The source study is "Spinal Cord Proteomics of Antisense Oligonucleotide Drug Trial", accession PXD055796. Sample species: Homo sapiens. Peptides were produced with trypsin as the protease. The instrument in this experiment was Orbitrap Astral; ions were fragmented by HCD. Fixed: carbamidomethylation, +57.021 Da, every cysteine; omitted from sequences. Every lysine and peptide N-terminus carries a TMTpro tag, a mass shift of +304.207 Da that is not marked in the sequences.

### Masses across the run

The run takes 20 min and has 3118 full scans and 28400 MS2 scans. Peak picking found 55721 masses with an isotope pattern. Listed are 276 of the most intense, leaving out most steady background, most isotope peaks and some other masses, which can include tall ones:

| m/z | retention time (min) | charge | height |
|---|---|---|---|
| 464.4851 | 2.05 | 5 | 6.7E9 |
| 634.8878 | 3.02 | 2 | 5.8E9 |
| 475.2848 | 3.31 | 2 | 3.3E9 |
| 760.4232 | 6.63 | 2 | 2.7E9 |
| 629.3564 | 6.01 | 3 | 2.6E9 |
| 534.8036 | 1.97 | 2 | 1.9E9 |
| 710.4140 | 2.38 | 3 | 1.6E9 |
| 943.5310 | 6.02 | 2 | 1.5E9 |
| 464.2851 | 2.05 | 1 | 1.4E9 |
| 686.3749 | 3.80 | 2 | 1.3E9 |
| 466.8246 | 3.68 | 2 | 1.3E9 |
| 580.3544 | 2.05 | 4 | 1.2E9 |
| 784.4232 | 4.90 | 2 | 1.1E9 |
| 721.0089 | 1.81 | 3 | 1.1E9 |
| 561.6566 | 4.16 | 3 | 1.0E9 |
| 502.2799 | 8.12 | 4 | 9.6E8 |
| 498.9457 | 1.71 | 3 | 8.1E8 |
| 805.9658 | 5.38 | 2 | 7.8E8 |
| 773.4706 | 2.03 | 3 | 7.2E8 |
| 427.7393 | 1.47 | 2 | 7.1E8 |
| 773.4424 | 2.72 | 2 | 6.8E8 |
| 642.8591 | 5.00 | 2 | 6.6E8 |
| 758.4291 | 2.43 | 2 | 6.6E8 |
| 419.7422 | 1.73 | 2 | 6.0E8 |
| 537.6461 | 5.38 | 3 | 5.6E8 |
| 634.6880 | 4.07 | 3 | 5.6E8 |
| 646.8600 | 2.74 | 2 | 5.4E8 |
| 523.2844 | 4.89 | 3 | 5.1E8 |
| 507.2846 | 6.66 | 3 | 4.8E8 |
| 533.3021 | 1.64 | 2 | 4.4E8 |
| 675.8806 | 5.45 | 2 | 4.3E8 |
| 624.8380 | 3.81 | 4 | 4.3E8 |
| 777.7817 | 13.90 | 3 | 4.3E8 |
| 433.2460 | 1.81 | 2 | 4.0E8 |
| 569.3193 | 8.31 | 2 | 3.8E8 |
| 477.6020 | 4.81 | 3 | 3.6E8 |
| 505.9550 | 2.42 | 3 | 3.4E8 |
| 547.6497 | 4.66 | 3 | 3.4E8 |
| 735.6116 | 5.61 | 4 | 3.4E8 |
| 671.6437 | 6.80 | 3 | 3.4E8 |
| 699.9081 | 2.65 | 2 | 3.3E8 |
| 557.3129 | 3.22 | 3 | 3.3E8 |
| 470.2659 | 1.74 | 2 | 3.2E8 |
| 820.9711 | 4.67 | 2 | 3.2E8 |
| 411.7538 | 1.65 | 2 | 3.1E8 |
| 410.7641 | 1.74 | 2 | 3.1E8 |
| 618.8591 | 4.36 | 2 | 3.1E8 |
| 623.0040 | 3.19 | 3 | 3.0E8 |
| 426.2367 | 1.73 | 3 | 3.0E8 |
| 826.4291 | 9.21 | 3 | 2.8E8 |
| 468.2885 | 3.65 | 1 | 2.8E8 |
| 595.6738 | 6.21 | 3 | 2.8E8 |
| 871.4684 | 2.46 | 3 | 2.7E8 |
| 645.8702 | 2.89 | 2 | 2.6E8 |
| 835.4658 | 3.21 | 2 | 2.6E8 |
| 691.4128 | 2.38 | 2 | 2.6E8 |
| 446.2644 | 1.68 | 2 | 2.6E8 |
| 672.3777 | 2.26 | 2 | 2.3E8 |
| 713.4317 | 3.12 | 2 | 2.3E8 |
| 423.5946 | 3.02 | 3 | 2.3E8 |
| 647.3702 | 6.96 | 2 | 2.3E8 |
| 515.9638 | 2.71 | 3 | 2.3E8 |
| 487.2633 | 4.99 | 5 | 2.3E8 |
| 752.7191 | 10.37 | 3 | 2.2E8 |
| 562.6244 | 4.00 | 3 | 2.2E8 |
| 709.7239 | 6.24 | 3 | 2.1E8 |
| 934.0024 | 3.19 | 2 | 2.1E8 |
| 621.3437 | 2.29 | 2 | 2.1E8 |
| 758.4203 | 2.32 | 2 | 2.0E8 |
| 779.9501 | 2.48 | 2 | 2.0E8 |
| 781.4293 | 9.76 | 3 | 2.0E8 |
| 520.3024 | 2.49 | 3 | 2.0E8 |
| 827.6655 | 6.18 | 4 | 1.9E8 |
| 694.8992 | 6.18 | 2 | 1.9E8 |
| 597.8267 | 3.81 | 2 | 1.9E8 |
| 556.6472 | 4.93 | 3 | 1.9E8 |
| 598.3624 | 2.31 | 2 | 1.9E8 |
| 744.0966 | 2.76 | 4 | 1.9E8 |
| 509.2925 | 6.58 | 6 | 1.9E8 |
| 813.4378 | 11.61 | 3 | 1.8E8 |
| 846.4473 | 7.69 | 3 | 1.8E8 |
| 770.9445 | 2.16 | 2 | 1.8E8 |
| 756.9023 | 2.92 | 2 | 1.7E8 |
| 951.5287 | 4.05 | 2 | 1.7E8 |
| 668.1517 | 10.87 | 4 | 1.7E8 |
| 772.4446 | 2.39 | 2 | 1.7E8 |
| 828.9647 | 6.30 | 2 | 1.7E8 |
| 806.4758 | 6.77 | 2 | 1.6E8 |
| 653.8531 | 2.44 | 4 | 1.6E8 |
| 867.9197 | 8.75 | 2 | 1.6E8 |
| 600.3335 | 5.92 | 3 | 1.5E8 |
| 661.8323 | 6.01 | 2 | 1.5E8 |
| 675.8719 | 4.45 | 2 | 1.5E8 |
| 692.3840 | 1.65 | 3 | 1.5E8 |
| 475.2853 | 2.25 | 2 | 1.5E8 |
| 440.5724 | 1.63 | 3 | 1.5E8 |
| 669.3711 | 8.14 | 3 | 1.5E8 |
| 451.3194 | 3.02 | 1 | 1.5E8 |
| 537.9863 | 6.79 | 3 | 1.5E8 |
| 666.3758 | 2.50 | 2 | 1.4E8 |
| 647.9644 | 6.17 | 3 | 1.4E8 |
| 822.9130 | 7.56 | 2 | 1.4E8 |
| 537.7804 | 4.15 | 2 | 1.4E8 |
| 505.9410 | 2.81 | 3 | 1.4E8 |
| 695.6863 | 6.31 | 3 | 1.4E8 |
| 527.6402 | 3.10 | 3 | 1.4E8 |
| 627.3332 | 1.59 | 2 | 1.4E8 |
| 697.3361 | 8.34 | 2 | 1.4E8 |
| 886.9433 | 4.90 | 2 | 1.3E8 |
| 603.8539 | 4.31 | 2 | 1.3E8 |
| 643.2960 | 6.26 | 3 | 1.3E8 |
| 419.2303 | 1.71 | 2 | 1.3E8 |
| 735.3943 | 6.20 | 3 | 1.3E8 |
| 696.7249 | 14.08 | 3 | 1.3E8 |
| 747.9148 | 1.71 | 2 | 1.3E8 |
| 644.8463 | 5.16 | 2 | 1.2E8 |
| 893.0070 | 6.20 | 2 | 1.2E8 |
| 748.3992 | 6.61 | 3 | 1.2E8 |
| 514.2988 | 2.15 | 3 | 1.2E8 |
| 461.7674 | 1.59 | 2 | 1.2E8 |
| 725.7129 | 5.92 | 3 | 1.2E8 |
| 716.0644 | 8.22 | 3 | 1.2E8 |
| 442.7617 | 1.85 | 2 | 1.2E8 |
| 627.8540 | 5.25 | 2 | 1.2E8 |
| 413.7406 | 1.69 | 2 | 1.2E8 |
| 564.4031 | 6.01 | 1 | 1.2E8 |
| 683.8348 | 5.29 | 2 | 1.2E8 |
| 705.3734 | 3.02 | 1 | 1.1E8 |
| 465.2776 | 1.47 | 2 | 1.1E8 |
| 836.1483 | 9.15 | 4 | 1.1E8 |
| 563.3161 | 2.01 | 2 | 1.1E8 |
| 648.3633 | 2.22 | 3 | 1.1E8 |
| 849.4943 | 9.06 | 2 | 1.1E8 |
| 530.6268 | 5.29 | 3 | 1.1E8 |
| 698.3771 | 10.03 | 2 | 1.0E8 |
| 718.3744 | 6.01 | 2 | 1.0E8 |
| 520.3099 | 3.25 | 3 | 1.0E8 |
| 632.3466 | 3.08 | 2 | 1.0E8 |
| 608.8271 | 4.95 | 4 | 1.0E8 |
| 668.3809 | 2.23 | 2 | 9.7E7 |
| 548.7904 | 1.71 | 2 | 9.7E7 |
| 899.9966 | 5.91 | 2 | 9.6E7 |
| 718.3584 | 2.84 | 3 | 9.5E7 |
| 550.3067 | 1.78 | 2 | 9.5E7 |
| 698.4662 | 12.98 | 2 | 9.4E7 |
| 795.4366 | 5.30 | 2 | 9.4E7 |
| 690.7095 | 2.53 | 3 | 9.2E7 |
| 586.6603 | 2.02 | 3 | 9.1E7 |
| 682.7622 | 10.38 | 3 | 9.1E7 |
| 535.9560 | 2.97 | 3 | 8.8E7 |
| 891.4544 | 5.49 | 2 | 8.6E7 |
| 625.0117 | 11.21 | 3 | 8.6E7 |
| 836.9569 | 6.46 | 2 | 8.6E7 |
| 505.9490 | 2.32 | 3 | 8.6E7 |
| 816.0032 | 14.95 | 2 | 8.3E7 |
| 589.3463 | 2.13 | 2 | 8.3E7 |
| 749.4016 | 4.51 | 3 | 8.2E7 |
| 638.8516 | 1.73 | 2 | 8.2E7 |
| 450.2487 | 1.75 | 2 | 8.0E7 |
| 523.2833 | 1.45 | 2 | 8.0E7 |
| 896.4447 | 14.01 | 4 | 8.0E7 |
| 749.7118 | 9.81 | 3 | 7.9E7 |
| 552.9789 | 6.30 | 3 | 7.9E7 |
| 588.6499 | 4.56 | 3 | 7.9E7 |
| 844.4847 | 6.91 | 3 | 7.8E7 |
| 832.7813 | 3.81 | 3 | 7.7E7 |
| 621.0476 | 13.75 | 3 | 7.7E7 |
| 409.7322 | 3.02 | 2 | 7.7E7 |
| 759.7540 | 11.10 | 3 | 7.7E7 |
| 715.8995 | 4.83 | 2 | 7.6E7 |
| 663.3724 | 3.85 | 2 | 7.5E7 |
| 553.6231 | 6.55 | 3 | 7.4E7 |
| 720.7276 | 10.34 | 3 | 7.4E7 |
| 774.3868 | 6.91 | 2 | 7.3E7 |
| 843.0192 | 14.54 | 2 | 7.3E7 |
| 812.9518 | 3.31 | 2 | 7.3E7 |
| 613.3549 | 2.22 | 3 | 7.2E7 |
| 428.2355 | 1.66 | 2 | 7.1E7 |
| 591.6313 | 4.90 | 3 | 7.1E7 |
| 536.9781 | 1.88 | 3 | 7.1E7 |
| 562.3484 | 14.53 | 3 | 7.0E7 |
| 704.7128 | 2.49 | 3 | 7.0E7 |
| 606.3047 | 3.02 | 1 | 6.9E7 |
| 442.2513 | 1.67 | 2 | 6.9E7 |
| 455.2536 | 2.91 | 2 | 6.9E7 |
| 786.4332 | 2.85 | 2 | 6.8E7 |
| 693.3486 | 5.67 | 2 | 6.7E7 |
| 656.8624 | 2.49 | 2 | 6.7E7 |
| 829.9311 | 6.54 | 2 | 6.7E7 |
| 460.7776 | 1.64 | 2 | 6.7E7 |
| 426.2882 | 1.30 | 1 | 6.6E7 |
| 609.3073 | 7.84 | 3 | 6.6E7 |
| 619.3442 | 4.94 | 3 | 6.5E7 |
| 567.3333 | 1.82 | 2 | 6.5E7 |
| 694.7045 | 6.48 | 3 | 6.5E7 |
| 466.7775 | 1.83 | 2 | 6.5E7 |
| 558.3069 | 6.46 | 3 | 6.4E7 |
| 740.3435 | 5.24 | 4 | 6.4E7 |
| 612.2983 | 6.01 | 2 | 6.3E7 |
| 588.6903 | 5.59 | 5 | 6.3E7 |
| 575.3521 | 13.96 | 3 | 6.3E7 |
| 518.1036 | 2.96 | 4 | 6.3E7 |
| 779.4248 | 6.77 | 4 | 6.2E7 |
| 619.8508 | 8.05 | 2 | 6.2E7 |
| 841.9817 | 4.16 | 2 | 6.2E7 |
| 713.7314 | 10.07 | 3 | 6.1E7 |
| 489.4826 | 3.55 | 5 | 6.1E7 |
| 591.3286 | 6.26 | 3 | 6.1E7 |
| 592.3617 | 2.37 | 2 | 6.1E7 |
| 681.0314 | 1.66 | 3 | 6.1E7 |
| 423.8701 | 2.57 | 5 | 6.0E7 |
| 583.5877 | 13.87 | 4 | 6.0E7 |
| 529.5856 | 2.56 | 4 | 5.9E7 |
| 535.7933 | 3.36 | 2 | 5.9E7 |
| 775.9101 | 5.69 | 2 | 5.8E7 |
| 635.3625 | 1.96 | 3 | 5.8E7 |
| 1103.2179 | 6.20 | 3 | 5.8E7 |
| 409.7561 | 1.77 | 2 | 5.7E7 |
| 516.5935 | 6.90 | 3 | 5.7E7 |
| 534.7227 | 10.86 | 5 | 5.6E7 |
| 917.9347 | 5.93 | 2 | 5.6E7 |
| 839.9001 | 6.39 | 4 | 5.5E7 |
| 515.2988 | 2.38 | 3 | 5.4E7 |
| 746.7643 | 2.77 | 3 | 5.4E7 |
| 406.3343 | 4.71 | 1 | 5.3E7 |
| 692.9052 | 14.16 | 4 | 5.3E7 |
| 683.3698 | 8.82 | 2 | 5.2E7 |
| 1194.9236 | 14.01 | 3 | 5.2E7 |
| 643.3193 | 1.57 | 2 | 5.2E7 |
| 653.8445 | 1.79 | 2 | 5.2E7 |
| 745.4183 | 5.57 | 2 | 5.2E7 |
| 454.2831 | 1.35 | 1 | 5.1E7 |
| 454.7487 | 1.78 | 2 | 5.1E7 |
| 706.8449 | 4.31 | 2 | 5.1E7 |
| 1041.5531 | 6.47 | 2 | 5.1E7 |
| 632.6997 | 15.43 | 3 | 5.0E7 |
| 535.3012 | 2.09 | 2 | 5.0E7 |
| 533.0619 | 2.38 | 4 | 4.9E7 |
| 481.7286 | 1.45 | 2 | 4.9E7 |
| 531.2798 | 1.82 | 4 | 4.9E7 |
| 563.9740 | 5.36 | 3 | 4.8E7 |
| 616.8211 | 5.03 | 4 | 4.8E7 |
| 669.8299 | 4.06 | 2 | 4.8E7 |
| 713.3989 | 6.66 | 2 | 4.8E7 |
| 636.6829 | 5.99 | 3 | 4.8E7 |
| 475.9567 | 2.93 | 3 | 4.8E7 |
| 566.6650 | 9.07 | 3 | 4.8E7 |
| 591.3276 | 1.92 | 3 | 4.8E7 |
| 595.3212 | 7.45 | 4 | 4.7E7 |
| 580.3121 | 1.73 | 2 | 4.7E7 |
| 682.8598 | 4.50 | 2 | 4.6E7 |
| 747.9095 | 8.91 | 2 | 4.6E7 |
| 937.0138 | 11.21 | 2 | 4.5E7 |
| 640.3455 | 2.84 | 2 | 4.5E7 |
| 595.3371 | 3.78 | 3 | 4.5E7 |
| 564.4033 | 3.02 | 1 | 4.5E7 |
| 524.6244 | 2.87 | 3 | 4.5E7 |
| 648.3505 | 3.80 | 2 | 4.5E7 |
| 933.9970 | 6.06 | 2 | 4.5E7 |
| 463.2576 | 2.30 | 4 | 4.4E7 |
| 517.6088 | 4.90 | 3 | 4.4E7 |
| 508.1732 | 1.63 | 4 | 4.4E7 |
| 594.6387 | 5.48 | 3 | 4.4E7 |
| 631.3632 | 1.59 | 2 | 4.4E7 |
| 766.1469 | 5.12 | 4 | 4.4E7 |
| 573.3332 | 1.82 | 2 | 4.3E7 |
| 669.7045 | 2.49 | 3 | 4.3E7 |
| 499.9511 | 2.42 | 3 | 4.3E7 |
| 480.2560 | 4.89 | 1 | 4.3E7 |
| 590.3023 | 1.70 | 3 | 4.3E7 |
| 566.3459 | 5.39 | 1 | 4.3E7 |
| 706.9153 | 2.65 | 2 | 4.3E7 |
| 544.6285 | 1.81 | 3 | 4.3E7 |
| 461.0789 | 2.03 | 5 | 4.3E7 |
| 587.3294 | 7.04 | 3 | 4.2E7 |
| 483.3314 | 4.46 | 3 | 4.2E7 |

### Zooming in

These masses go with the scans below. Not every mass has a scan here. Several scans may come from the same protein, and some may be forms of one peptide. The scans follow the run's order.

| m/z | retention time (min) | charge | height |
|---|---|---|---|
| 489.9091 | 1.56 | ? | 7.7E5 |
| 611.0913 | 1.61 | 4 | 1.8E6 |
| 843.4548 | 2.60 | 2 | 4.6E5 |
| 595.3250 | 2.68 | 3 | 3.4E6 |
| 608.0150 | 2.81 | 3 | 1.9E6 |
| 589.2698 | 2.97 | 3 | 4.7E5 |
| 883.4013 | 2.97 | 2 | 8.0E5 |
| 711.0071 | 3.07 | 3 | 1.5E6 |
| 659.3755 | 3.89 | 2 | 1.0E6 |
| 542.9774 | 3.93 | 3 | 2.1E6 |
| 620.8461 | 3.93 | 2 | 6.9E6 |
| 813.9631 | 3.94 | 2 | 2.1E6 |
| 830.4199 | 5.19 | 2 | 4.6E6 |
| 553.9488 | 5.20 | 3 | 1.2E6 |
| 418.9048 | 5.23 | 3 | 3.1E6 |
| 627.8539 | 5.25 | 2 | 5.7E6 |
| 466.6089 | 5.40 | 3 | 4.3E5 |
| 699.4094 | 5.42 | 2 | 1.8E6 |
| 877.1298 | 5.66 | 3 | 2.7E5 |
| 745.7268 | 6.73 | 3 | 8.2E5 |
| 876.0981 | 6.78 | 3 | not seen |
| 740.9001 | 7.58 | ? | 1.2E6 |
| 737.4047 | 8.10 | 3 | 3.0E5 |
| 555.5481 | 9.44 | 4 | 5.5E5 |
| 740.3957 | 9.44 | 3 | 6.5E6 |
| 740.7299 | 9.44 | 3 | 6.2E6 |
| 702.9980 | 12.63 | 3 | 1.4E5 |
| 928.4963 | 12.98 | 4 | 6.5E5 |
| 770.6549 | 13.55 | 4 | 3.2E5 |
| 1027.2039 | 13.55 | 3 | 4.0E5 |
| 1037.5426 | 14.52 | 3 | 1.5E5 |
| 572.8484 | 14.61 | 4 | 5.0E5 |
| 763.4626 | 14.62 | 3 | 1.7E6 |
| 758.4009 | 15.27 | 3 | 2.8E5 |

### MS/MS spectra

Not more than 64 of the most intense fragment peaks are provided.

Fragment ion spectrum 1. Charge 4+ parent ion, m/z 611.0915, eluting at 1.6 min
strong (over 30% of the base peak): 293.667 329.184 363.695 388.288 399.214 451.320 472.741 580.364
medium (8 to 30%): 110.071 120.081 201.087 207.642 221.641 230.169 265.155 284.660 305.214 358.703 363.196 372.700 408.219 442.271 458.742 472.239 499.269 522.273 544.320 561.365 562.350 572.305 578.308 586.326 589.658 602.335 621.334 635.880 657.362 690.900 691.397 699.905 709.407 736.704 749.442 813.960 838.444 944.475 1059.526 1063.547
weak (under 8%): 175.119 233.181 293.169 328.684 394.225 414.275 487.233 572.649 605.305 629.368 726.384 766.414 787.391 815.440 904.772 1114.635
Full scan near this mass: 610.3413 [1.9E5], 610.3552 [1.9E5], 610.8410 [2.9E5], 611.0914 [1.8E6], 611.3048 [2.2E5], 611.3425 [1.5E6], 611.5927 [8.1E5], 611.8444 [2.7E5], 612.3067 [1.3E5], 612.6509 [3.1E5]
Peak identities: b7^2 472.74, b5-18^2 363.70, b3^2 293.67, b6-18^2 399.21, y1 451.32, y2 580.36, b4^2 329.18, y7^2 749.44, b7 944.48, y4 838.44, b6^2 408.22, y5^2 635.88, b3-18^2 284.66, y3-18 691.40, b5^2 372.70, b1 442.27, b4 657.36, whole tag 305.21, imm(H) 110.07, y6^2 699.91, y3 709.41, b3 586.33, b2^2 265.16, b8^2 522.27, y2-18 562.35, y8^2 813.96, b1^2 221.64, int QK 561.37, y6-18^2 690.90, int AE 201.09, b12^3 621.33, a1 414.28, b5-18 726.38, a4 629.37, b6 815.44
Putative peptide: HSGASAEVQKEEEK, probability 0.99
Source protein: DnaJ homolog subfamily C member 7 (DNAJC7, Q99615)

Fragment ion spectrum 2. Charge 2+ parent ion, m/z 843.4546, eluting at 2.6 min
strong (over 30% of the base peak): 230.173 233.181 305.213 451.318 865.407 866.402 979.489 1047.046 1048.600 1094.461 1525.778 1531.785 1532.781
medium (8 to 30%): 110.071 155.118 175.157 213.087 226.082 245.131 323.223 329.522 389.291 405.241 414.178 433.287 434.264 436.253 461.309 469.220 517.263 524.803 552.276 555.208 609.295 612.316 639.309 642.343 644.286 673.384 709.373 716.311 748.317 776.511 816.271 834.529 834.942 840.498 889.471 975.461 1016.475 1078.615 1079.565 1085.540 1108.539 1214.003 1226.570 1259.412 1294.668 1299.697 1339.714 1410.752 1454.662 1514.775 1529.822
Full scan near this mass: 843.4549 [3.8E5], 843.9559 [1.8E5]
Peak identities: y1 451.32, whole tag 305.21, b5 865.41, b3 639.31, b2 552.28, precursor-17^2 834.94, y8 1294.67
Putative peptide: SCSPELQQ[Deamidated]K, probability 0.30 or SCSPELQ[Deamidated]QK, probability 0.10
Source protein: Carbonyl reductase [NADPH] 1 (CBR1, P16152), if the peptide is right

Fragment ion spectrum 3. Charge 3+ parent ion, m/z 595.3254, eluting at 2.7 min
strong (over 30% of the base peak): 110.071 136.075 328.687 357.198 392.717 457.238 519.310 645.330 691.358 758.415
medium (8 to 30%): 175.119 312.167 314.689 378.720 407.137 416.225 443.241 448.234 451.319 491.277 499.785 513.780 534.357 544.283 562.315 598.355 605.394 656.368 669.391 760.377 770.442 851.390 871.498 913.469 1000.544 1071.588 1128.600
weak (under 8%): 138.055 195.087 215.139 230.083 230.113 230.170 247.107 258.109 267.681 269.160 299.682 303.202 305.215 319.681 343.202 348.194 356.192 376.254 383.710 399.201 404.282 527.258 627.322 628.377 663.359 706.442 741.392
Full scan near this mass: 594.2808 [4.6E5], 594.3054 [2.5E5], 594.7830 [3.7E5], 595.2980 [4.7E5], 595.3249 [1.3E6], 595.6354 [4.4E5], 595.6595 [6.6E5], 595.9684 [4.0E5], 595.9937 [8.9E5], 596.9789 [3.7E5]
Peak identities: b6^2 457.24, b4^2 357.20, b2 519.31, y6 645.33, y7 758.42, b3^2 328.69, imm(H) 110.07, b5^2 392.72, y8 871.50, y9 1000.54, y11 1128.60, y3-17 312.17, b7^2 513.78, y4 416.23, y10 1071.59, b6-18^2 448.23, b3 656.37, b6 913.47, y1 175.12, y5 544.28, b3-18^2 319.68, whole tag 305.22, y4-17 399.20, int GAE 258.11, y6-18 627.32, b1 404.28, int TQ 230.11, b5-18^2 383.71, y5-17 527.26, b4-18^2 348.19, a3 628.38, y7-17 741.39, int HG 195.09, int IT 215.14
Putative peptide: VDHGAEIITQSPGR, probability 0.99
Source protein: Microtubule-associated protein 2 (MAP2, P11137)

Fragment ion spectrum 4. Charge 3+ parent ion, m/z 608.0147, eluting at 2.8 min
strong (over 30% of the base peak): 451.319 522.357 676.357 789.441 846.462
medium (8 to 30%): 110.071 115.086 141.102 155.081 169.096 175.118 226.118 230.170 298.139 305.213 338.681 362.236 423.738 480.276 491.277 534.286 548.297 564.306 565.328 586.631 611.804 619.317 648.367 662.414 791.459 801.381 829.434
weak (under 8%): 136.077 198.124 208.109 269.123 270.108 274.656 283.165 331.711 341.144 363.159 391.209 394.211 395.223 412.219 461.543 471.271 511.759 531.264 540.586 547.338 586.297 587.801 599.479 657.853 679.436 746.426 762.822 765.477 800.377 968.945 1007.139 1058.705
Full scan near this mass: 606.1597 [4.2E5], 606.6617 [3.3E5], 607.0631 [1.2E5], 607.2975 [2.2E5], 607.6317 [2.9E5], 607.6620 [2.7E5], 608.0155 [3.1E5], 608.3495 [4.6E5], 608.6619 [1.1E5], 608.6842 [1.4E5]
Peak identities: b4 676.36, y2 522.36, b6 846.46, y1 451.32, b5 789.44, b2 491.28, int PA 169.10, whole tag 305.21, int GPA 226.12, b3 548.30, int PA-28 141.10, a4 648.37, b6-17 829.43, int PAE 298.14, int GP 155.08, b1 362.24
Putative peptide: GEGQLGPAERAK isolated at M+1, probability 0.90
Source protein: Elongation factor 2 (EEF2, P13639)

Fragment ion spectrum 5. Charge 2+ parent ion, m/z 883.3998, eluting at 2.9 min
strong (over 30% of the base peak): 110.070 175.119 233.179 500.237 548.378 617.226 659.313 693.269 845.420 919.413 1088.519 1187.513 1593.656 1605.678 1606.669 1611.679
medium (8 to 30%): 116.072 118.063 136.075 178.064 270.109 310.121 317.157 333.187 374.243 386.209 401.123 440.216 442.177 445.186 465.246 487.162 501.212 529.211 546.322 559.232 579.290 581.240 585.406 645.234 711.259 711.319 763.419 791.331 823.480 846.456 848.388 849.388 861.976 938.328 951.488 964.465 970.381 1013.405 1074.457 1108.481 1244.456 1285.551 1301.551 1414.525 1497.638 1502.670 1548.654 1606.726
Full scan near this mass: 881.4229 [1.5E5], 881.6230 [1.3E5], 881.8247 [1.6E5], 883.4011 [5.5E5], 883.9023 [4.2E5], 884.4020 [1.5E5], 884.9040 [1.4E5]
Peak identities: y1 175.12, y10 1187.51, y5 659.31, imm(Y) 136.08, b1 465.25, y11 1301.55, b2 579.29, y3 333.19, b5 848.39
Putative peptide: CNPGDVCYYASR, probability 0.99
Source protein: Collagen alpha-2(IV) chain (COL4A2, P08572)

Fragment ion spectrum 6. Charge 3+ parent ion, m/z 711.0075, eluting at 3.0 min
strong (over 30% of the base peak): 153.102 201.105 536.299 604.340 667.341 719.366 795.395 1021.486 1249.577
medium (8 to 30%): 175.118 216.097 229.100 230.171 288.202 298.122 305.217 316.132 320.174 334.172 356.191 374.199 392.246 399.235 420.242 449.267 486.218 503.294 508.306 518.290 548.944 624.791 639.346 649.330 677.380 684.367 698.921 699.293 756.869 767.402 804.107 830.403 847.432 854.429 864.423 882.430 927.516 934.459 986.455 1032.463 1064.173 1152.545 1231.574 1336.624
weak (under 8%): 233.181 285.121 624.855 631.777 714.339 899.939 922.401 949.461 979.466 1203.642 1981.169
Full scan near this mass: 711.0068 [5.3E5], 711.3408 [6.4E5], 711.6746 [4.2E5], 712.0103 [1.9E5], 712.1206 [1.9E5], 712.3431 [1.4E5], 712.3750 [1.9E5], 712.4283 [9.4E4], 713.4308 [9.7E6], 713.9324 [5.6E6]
Peak identities: b3 536.30, y11 1249.58, b4 667.34, y9 1021.49, y5 604.34, int PM-28 201.11, b5 795.40, y6 719.37, y10 1152.55, y1 175.12, b6 882.43, a3 508.31, b6-18 864.42, y7-17 830.40, int PM 229.10, y8 934.46, y7 847.43, b3-18 518.29, y12 1336.62, y2 288.20, y4 503.29, b4-18 649.33, int QS 216.10, y11-18 1231.57, b2 449.27, a5 767.40, int SPM 316.13, a6 854.43, a4 639.35, b1 392.25, y3-17 399.24, int SPM-18 298.12
Putative peptide: SGSMQSPMSSQDTSQLR, probability 0.99
Source protein: von Willebrand factor A domain-containing protein 5A (VWA5A, O00534)

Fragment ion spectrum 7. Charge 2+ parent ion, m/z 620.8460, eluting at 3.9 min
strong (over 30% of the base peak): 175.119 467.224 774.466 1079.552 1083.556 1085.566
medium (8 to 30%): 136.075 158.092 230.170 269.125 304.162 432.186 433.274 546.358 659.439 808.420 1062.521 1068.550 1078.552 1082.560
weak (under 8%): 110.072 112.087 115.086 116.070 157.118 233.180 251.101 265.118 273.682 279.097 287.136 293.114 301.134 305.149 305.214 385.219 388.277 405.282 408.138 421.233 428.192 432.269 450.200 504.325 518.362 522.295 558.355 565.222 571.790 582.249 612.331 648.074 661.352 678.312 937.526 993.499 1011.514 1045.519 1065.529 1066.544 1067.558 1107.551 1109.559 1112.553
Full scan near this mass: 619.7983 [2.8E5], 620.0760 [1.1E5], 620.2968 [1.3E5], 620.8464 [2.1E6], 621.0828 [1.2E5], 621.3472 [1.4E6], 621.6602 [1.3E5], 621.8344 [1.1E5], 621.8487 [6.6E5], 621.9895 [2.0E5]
Peak identities: y3 467.22, y1 175.12, b4 774.47, b1 433.27, b2 546.36, imm(Y) 136.08, y1-17 158.09, b3 659.44, y6 808.42, y2 304.16, y2-17 287.14, y4-17 565.22, y4 582.25, y3-17 450.20, int YE 293.11, imm(R-17) 112.09, int YE-28 265.12, whole tag 305.21, b5 937.53, a2 518.36, precursor-17^2 612.33, int DYE 408.14, int DY-28 251.10, a1 405.28, int DY 279.10, y5-17 678.31
Putative peptide: QLIDYER, probability 0.98
Source protein: Dual specificity protein phosphatase 14 (DUSP14, O95147)

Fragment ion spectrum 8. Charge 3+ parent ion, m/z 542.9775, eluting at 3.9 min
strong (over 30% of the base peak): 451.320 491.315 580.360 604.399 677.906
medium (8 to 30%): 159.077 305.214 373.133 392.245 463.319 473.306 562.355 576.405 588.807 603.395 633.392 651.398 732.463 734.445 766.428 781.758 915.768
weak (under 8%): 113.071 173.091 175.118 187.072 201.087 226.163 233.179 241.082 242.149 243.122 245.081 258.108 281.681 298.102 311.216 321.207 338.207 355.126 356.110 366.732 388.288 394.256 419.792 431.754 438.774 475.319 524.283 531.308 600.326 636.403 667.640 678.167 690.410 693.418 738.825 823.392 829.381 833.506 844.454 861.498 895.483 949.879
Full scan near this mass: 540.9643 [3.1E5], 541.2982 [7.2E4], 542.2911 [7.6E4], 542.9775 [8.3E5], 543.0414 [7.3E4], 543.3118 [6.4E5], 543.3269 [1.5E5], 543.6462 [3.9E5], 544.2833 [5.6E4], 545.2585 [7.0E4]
Peak identities: b2 491.32, b3 604.40, y1 451.32, y2 580.36, b2-18 473.31, y3 651.40, b4 732.46, y2-18 562.36, whole tag 305.21, int QED 373.13, y4 766.43, a3 576.41, a2 463.32, y3-18 633.39, b1 392.25, int DA-28 159.08, int QE 258.11, y2-18^2 281.68, int QED-18 355.13, y5 895.48, int DA 187.07, a5 833.51, int LQ 242.15, int AE 201.09, y1^2 226.16, b5 861.50, int AE-28 173.09
Putative peptide: SVLQEDAEK, probability 0.99
Source protein: Rab GTPase-binding effector protein 1 (RABEP1, Q15276)

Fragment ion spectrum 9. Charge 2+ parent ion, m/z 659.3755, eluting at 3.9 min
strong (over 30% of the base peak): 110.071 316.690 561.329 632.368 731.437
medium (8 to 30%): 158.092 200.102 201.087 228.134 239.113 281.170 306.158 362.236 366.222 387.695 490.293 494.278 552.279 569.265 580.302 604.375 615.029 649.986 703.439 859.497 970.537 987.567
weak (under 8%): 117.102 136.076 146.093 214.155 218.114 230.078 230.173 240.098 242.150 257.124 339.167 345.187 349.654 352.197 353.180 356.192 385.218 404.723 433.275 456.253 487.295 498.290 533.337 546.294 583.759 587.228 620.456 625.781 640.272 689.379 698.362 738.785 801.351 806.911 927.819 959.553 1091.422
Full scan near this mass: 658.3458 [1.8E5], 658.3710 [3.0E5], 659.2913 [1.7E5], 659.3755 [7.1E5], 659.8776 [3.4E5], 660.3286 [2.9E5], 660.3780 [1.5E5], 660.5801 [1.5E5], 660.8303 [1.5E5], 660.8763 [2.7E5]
Peak identities: b4 632.37, b5 731.44, b3 561.33, y2-18 200.10, b6 859.50, y2-17 201.09, b2 490.29, b7-17 970.54, a4 604.38, a5 703.44, b1 362.24, int VQQ 356.19, y2 218.11, int AAV 242.15, a3 533.34
Putative peptide: GQAAVQQLQA, probability 0.99
Source protein: Carbonyl reductase [NADPH] 1 (CBR1, P16152) (or a close relative)

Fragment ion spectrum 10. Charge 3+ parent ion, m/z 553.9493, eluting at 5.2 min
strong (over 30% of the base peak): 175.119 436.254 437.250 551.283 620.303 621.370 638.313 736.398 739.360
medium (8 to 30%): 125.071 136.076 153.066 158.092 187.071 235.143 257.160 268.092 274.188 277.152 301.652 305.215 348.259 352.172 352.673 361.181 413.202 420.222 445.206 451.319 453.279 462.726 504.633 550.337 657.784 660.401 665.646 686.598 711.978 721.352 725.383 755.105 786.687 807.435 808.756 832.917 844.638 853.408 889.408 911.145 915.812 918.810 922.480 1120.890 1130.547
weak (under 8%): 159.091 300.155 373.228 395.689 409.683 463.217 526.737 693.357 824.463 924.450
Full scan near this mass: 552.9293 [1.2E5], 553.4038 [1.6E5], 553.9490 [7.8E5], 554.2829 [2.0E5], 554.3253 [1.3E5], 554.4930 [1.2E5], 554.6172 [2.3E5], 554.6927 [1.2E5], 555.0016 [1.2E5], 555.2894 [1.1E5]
Peak identities: y5 621.37, b2 551.28, y1 175.12, b3 638.31, y3 437.25, y6 736.40, b3-18 620.30, b4 739.36, b1 436.25, y4 550.34, imm(Y) 136.08, b4-18 721.35, b5 853.41, y7 807.44, whole tag 305.22, y1-17 158.09, y2-17 257.16, y3-17 420.22, int LY 277.15, y2 274.19, int AD 187.07, int DAL 300.16, int DALY 463.22
Putative peptide: MDSTNADALYVR, probability 0.99
Source protein: DnaJ homolog subfamily C member 7 (DNAJC7, Q99615)

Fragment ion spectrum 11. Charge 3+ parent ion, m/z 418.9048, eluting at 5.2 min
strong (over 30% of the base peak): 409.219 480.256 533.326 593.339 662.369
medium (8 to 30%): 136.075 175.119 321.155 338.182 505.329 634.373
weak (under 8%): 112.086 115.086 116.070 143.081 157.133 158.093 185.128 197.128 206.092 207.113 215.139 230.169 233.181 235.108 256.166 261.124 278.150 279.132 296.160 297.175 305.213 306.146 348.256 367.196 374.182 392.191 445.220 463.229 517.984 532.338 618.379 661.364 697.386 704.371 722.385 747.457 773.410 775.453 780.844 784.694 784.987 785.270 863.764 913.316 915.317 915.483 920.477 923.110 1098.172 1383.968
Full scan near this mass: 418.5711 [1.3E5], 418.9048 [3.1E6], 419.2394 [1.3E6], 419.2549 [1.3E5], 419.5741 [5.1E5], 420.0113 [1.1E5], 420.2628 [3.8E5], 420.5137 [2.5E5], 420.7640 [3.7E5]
Peak identities: y1 175.12, b3 634.37, b2 505.33, y1-17 158.09, whole tag 305.21, imm(R-17) 112.09
Putative peptide: TVEFVAER, probability 0.85
Source protein: Codanin-1 (CDAN1, Q8IWY9)

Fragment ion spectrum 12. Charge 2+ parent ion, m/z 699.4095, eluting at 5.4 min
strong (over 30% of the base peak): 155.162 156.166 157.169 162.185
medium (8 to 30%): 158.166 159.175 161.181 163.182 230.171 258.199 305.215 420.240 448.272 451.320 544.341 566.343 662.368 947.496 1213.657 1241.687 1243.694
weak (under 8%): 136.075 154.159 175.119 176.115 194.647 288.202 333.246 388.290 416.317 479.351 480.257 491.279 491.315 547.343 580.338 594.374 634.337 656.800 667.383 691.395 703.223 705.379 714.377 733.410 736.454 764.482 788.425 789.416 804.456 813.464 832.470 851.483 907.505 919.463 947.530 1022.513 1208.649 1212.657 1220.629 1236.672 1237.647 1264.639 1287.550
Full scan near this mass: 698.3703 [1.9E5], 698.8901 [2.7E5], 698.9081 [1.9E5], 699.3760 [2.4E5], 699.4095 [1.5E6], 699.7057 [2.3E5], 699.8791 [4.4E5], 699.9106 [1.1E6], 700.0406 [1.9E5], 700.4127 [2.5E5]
Peak identities: whole tag 305.22, y1 451.32, b6 947.50, b1 420.24, y2 566.34, b4 733.41, b5 832.47, b2 491.28
Putative peptide: DAELVDK, probability 0.90
Source protein: Chromodomain-helicase-DNA-binding protein 1 (CHD1, O14646) (or a close relative)

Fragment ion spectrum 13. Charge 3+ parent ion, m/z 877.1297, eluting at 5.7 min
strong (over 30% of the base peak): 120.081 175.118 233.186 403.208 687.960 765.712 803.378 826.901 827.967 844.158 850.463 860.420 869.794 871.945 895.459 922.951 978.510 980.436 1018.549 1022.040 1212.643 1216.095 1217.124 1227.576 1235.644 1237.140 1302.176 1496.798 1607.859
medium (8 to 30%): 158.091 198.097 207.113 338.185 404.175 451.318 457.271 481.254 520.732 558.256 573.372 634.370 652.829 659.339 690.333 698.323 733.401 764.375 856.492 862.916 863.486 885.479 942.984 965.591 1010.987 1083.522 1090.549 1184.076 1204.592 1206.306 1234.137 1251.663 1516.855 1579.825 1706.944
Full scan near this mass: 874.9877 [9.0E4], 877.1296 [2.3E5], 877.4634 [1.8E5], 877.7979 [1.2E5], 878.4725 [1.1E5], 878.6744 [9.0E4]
Peak identities: y8 860.42, y1 175.12, b12^2 978.51, y16^2 1018.55, b9^2 827.97, y12 1607.86, y13 1706.94, y1-17 158.09, b10^2 885.48
Putative peptide: CEVTEVSKLDGEASINNR, probability 0.90
Source protein: Activator of 90 kDa heat shock protein ATPase homolog 1 (AHSA1, O95433)

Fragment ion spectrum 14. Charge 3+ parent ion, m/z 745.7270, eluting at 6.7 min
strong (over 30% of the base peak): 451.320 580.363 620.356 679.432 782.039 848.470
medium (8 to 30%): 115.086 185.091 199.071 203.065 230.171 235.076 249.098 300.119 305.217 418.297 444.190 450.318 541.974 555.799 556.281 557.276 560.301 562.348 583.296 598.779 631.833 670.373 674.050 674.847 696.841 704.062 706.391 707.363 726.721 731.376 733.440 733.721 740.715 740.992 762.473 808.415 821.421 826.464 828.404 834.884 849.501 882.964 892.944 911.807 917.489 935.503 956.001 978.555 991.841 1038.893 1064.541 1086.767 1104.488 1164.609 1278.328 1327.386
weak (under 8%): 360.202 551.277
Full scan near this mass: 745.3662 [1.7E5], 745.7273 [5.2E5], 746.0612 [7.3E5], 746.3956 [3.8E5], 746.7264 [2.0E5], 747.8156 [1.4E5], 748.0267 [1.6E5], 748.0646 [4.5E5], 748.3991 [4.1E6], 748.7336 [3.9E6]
Peak identities: y1 451.32, y2 580.36, b5 848.47, y3 679.43, b3 620.36, b1 418.30, y5-64 849.50, b7 1064.54, b6-18 917.49, y2-18 562.35, b6 935.50, int SM[Oxidation] 235.08, y4 826.46, whole tag 305.22, b4 733.44, y11^2 808.42, b12^2 828.40, int SD 203.07, b10-17^2 696.84
Putative peptide: LSDLDSETR[Deamidated]SM[Oxidation]VEK, probability 0.90
Source protein: Nuclear migration protein nudC (NUDC, Q9Y266)

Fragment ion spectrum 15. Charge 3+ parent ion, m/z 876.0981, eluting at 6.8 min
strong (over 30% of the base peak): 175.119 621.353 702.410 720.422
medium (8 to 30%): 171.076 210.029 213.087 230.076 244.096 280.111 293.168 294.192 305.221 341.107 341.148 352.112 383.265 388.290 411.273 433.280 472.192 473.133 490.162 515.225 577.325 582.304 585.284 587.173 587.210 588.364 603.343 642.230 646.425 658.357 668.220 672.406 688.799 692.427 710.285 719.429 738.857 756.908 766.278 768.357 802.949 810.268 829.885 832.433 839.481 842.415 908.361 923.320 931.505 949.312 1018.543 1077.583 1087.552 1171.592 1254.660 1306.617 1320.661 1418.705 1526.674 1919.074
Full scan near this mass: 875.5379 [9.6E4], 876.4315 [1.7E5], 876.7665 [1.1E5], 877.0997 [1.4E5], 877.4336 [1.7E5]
Peak identities: b4 720.42, b3 621.35, b4-18 702.41, y1 175.12, y9 1018.54, y6 672.41, b3-18 603.34, y7 832.43, a4 692.43, int PDQ 341.15, y8 931.51, y12 1320.66, b1 433.28, int DQMD 490.16, y10-18 1087.55, b9 1306.62
Putative peptide: QTSVPDQMDNTSSVCSSPLIR, probability 0.90
Source protein: Sorting nexin-16 (SNX16, P57768)

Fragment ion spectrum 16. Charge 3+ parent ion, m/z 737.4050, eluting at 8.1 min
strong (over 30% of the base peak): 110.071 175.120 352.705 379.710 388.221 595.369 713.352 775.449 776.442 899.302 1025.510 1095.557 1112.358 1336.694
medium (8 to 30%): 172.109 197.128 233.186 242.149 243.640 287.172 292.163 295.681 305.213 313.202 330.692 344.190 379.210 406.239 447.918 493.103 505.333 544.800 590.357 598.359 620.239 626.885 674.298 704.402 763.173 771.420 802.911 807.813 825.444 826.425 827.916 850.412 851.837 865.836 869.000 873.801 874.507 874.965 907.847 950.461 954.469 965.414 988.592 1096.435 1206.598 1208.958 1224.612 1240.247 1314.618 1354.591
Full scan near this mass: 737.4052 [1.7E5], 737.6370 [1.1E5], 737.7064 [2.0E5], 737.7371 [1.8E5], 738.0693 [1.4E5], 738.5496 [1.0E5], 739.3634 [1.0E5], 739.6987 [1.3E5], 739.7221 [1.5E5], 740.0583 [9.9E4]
Peak identities: b4^2 388.22, b4 775.45, y10 1095.56, b3^2 352.71, y1 175.12, b4-17^2 379.71, y5 595.37, imm(H) 110.07, y12 1336.69, b3 704.40, b5 874.51, y11-17 1206.60, b2 590.36, whole tag 305.21, b3-17^2 344.19, b4-18^2 379.21, b2-17^2 287.17, b2^2 295.68
Putative peptide: RQ[Deamidated]NAVLQAAQDDLGHLR, probability 0.40 or R[Deamidated]QNAVLQAAQDDLGHLR, probability 0.30 or RQN[Deamidated]AVLQAAQDDLGHLR, probability 0.15
Source protein: Rab GTPase-binding effector protein 1 (RABEP1, Q15276)

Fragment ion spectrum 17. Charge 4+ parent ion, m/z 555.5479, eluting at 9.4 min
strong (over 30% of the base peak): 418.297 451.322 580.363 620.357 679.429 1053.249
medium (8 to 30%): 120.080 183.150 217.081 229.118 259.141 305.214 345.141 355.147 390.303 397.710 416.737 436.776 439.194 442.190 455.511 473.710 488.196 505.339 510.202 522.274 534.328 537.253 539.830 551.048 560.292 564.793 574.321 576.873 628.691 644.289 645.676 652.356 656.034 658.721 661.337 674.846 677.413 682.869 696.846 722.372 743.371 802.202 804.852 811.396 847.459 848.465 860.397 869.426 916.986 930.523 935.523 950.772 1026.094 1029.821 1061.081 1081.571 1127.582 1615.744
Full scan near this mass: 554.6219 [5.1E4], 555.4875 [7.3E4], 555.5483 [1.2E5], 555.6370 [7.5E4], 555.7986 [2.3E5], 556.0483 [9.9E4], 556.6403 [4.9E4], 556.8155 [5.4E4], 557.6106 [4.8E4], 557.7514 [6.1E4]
Peak identities: b3 620.36, y2 580.36, y1 451.32, y3 679.43, b1 418.30, b5 848.47, precursor-17^4 551.05, whole tag 305.21, int DL 229.12, b9^2 661.34, b2 505.34, int SE 217.08, y10^2 743.37, b12-17^2 811.40, b9-18^2 652.36, a1 390.30
Putative peptide: LSDLDSETRSMVEK isolated at M+1, probability 0.90
Source protein: Nuclear migration protein nudC (NUDC, Q9Y266)

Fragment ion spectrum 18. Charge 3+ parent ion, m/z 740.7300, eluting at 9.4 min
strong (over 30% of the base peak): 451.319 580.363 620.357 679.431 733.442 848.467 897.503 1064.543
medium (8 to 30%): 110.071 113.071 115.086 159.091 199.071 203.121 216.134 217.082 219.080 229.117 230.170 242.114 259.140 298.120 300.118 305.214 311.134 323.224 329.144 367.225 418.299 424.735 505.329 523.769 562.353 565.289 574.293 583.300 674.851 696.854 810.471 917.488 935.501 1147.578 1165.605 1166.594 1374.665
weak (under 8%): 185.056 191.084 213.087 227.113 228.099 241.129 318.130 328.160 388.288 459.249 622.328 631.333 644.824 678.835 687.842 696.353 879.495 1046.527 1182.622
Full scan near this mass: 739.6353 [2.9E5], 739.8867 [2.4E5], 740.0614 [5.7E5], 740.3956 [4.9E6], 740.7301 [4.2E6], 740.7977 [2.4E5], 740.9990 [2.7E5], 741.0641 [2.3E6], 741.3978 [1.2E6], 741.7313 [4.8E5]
Peak identities: y2 580.36, y1 451.32, b5 848.47, b3 620.36, y3 679.43, b7 1064.54, y5 897.50, b4 733.44, b6 935.50, b1 418.30, y4 810.47, b6-18 917.49, y2-18 562.35, int SE-18 199.07, int SE 217.08, int SET-18 300.12, whole tag 305.21, b2 505.33, int SM 219.08, b8-18 1147.58, b10-17^2 isotope 696.85, int DL 229.12, b7-18 1046.53, int SET 318.13, y5-18 879.50, int SM-28 191.08, b10-17^2 696.35
Putative peptide: LSDLDSETRSMVEK isolated at M+2, probability 0.90
Source protein: Nuclear migration protein nudC (NUDC, Q9Y266)

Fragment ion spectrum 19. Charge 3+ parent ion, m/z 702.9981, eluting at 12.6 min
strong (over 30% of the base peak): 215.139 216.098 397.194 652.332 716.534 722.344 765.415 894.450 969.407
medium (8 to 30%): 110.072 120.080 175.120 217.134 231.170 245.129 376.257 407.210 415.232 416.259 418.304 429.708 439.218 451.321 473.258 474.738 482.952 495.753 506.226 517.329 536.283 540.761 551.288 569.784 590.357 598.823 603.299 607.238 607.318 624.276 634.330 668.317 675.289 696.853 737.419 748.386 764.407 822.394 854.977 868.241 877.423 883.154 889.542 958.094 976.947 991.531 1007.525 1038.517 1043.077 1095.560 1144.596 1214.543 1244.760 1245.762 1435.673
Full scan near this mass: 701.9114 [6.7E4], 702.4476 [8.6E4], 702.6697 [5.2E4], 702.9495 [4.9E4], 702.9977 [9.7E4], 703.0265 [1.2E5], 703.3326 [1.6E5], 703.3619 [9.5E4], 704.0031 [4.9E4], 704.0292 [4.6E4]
Peak identities: b5 894.45, b3 652.33, y9 969.41, b4 765.42, b2 551.29, imm(F) 120.08, y1 175.12, b3-18 634.33, a4 737.42, y6 668.32
Putative peptide: MDTLEPFGDEFSGMAR, probability 0.90
Source protein: Semaphorin-6A (SEMA6A, Q9H2E6)

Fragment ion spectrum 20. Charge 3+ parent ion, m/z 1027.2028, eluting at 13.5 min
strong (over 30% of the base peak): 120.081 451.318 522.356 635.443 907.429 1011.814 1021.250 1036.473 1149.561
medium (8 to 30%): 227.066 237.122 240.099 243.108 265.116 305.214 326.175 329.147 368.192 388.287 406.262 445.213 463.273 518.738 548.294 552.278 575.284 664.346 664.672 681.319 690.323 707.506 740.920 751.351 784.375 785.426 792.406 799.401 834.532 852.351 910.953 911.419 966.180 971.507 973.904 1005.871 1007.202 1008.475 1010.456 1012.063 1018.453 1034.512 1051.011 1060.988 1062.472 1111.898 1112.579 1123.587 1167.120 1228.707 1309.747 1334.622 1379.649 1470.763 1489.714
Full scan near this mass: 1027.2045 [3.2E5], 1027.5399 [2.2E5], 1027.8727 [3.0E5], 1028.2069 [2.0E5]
Peak identities: y1 451.32, y2 522.36, b7 1036.47, b6 907.43, y3 635.44, imm(F) 120.08, b8 1149.56, b5 792.41, b10 1379.65, y5 834.53, b1 406.26, int TY 265.12, b7-18 1018.45, a7 1008.48, b3 664.35, int TY-28 237.12, y9-17 1309.75, whole tag 305.21, int EQA 329.15
Putative peptide: TEEAGDEIETFGLGVTYEQALAK, probability 0.99
Source protein: Microtubule-associated protein 2 (MAP2, P11137)

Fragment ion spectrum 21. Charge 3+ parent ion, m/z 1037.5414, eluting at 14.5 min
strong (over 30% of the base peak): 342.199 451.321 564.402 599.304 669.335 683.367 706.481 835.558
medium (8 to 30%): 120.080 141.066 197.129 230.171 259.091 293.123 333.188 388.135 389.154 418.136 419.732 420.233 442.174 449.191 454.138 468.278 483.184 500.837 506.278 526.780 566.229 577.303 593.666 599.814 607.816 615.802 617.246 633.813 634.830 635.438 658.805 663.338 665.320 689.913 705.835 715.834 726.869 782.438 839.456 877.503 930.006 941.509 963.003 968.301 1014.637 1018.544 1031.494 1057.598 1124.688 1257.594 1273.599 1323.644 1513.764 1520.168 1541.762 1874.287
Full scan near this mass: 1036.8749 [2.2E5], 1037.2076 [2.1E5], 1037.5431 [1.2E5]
Peak identities: y1 451.32, y2 564.40, y4 706.48, b3 683.37, b1 468.28, b11 1541.76, b5 839.46, b4 782.44, a11 1513.76, y3 635.44, imm(F) 120.08, int QEC 418.14
Putative peptide: YSQVGTQECAIVEFEEVEAAIK isolated at M+2, probability 0.90
Source protein: La-related protein 6 (LARP6, Q9BRS8)

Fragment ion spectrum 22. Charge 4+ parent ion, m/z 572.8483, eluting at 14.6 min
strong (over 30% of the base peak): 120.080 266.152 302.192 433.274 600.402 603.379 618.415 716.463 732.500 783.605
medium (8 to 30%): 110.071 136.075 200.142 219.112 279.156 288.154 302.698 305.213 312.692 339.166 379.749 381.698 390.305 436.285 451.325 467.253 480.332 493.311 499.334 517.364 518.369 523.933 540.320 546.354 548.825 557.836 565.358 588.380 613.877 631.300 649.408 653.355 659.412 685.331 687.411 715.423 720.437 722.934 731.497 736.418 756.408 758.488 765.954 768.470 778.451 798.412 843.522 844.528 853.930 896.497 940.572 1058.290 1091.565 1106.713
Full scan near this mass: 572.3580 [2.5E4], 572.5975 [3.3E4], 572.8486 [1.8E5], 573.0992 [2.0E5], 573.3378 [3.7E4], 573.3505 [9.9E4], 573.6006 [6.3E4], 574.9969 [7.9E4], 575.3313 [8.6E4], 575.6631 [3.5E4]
Peak identities: b3 603.38, imm(F) 120.08, b1 433.27, b4 716.46, y2 588.38, y8^2 613.88, b5 844.53, y1 451.33, y9^2 687.41, imm(H) 110.07, y3 659.41, y11-17^2 778.45, y5^2 436.29, y6^2 493.31, a2 518.37, y7-17^2 548.83, y4 758.49, int AF 219.11, y4^2 379.75, y10^2 722.93, whole tag 305.21, b2 546.35
Putative peptide: QLGLQAFLQNLVAHK, probability 0.99
Source protein: Sorting nexin-16 (SNX16, P57768)

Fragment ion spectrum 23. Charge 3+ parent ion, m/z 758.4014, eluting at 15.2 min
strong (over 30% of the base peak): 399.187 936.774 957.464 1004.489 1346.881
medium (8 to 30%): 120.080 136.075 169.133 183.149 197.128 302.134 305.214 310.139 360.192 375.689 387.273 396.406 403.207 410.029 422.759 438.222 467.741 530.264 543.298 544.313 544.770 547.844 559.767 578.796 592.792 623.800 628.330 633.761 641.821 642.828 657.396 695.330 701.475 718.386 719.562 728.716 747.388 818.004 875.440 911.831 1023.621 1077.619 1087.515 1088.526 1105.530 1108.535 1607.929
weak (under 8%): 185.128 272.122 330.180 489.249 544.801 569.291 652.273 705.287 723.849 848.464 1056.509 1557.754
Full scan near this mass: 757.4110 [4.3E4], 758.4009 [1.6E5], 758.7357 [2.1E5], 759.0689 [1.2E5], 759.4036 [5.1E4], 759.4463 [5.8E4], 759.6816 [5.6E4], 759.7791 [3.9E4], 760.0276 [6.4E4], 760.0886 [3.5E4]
Peak identities: y4 399.19, b7 1004.49, int PPD 310.14, b6 875.44, int PVY 360.19, y3 302.13, b8 1105.53, imm(Y) 136.08, int PVYLA 544.31, whole tag 305.21, int PVYLAL 657.40, b8-18 isotope 1088.53, b8-18 1087.52, b4 747.39
Putative peptide: SPEEGAETPVYLALLPPDA, probability 0.90
Source protein: Carbonyl reductase [NADPH] 1 (CBR1, P16152)

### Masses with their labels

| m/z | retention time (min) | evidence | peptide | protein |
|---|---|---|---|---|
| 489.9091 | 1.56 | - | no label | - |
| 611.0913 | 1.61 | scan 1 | HSGASAEVQKEEEK | DNAJC7 |
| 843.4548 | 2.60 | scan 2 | SCSPELQQ[Deamidated]K (only a guess) | CBR1, if the peptide is right |
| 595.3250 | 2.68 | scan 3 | VDHGAEIITQSPGR | MAP2 |
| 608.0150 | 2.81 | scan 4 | GEGQLGPAERAK isolated at M+1 | EEF2 |
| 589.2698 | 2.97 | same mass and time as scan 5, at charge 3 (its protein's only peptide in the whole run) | CNPGDVCYYASR | COL4A2 (rests on one peptide) |
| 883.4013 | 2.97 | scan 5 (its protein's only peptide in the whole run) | CNPGDVCYYASR | COL4A2 (rests on one peptide) |
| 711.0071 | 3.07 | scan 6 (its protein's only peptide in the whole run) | SGSMQSPMSSQDTSQLR | VWA5A (rests on one peptide) |
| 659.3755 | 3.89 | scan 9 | GQAAVQQLQA | CBR1 (or a close relative) |
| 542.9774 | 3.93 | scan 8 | SVLQEDAEK | RABEP1 |
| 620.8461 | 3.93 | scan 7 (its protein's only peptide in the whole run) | QLIDYER | DUSP14 (rests on one peptide) |
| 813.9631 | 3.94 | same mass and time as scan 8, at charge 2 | SVLQEDAEK | RABEP1 |
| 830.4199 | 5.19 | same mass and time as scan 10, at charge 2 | MDSTNADALYVR | DNAJC7 |
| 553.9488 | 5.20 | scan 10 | MDSTNADALYVR | DNAJC7 |
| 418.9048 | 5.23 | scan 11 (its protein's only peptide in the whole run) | TVEFVAER | CDAN1 (rests on one peptide) |
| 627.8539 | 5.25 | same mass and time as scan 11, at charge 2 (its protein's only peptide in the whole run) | TVEFVAER | CDAN1 (rests on one peptide) |
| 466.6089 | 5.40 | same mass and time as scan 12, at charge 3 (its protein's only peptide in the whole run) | DAELVDK | CHD1 (or a close relative) (rests on one peptide) |
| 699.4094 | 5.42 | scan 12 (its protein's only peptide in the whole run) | DAELVDK | CHD1 (or a close relative) (rests on one peptide) |
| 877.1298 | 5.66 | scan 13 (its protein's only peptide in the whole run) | CEVTEVSKLDGEASINNR | AHSA1 (rests on one peptide) |
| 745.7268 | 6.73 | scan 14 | LSDLDSETR[Deamidated]SM[Oxidation]VEK | NUDC |
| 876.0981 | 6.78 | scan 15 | QTSVPDQMDNTSSVCSSPLIR | SNX16 |
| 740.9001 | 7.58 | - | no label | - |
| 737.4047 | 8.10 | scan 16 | RQ[Deamidated]NAVLQAAQDDLGHLR (site uncertain) | RABEP1 |
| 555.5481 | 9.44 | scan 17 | LSDLDSETRSMVEK isolated at M+1 | NUDC |
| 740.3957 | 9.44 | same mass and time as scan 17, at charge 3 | LSDLDSETRSMVEK isolated at M+1 | NUDC |
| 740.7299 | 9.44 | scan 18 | LSDLDSETRSMVEK isolated at M+2 | NUDC |
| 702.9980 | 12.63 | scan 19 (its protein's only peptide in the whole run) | MDTLEPFGDEFSGMAR | SEMA6A (rests on one peptide) |
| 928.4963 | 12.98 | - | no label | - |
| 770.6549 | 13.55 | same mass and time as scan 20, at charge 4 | TEEAGDEIETFGLGVTYEQALAK | MAP2 |
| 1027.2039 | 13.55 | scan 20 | TEEAGDEIETFGLGVTYEQALAK | MAP2 |
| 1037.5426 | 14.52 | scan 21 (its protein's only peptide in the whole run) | YSQVGTQECAIVEFEEVEAAIK isolated at M+2 | LARP6 (rests on one peptide) |
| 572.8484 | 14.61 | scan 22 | QLGLQAFLQNLVAHK | SNX16 |
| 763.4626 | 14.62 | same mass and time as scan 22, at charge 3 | QLGLQAFLQNLVAHK | SNX16 |
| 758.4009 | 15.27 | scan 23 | SPEEGAETPVYLALLPPDA | CBR1 |

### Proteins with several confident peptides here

- Scans 1 and 10: 2 peptides of DnaJ homolog subfamily C member 7 (DNAJC7, Q99615). These scans cover residues 205-216 and 413-426 of its 494 residues.
- Scans 3 and 20: 2 peptides of Microtubule-associated protein 2 (MAP2, P11137). These scans cover residues 980-1002 and 1772-1785 of its 1827 residues.
- Scans 8 and 16: 2 peptides of Rab GTPase-binding effector protein 1 (RABEP1, Q15276). These scans cover residues 59-75 and 246-254 of its 862 residues.
- Scans 9 and 23: 2 peptides of Carbonyl reductase [NADPH] 1 (CBR1, P16152). These scans cover residues 43-52 and 243-261 of its 277 residues. 1 of the peptides could also come from a close relative. Scan 2 may belong here too.
- Scans 15 and 22: 2 peptides of Sorting nexin-16 (SNX16, P57768). These scans cover residues 54-74 and 185-199 of its 344 residues.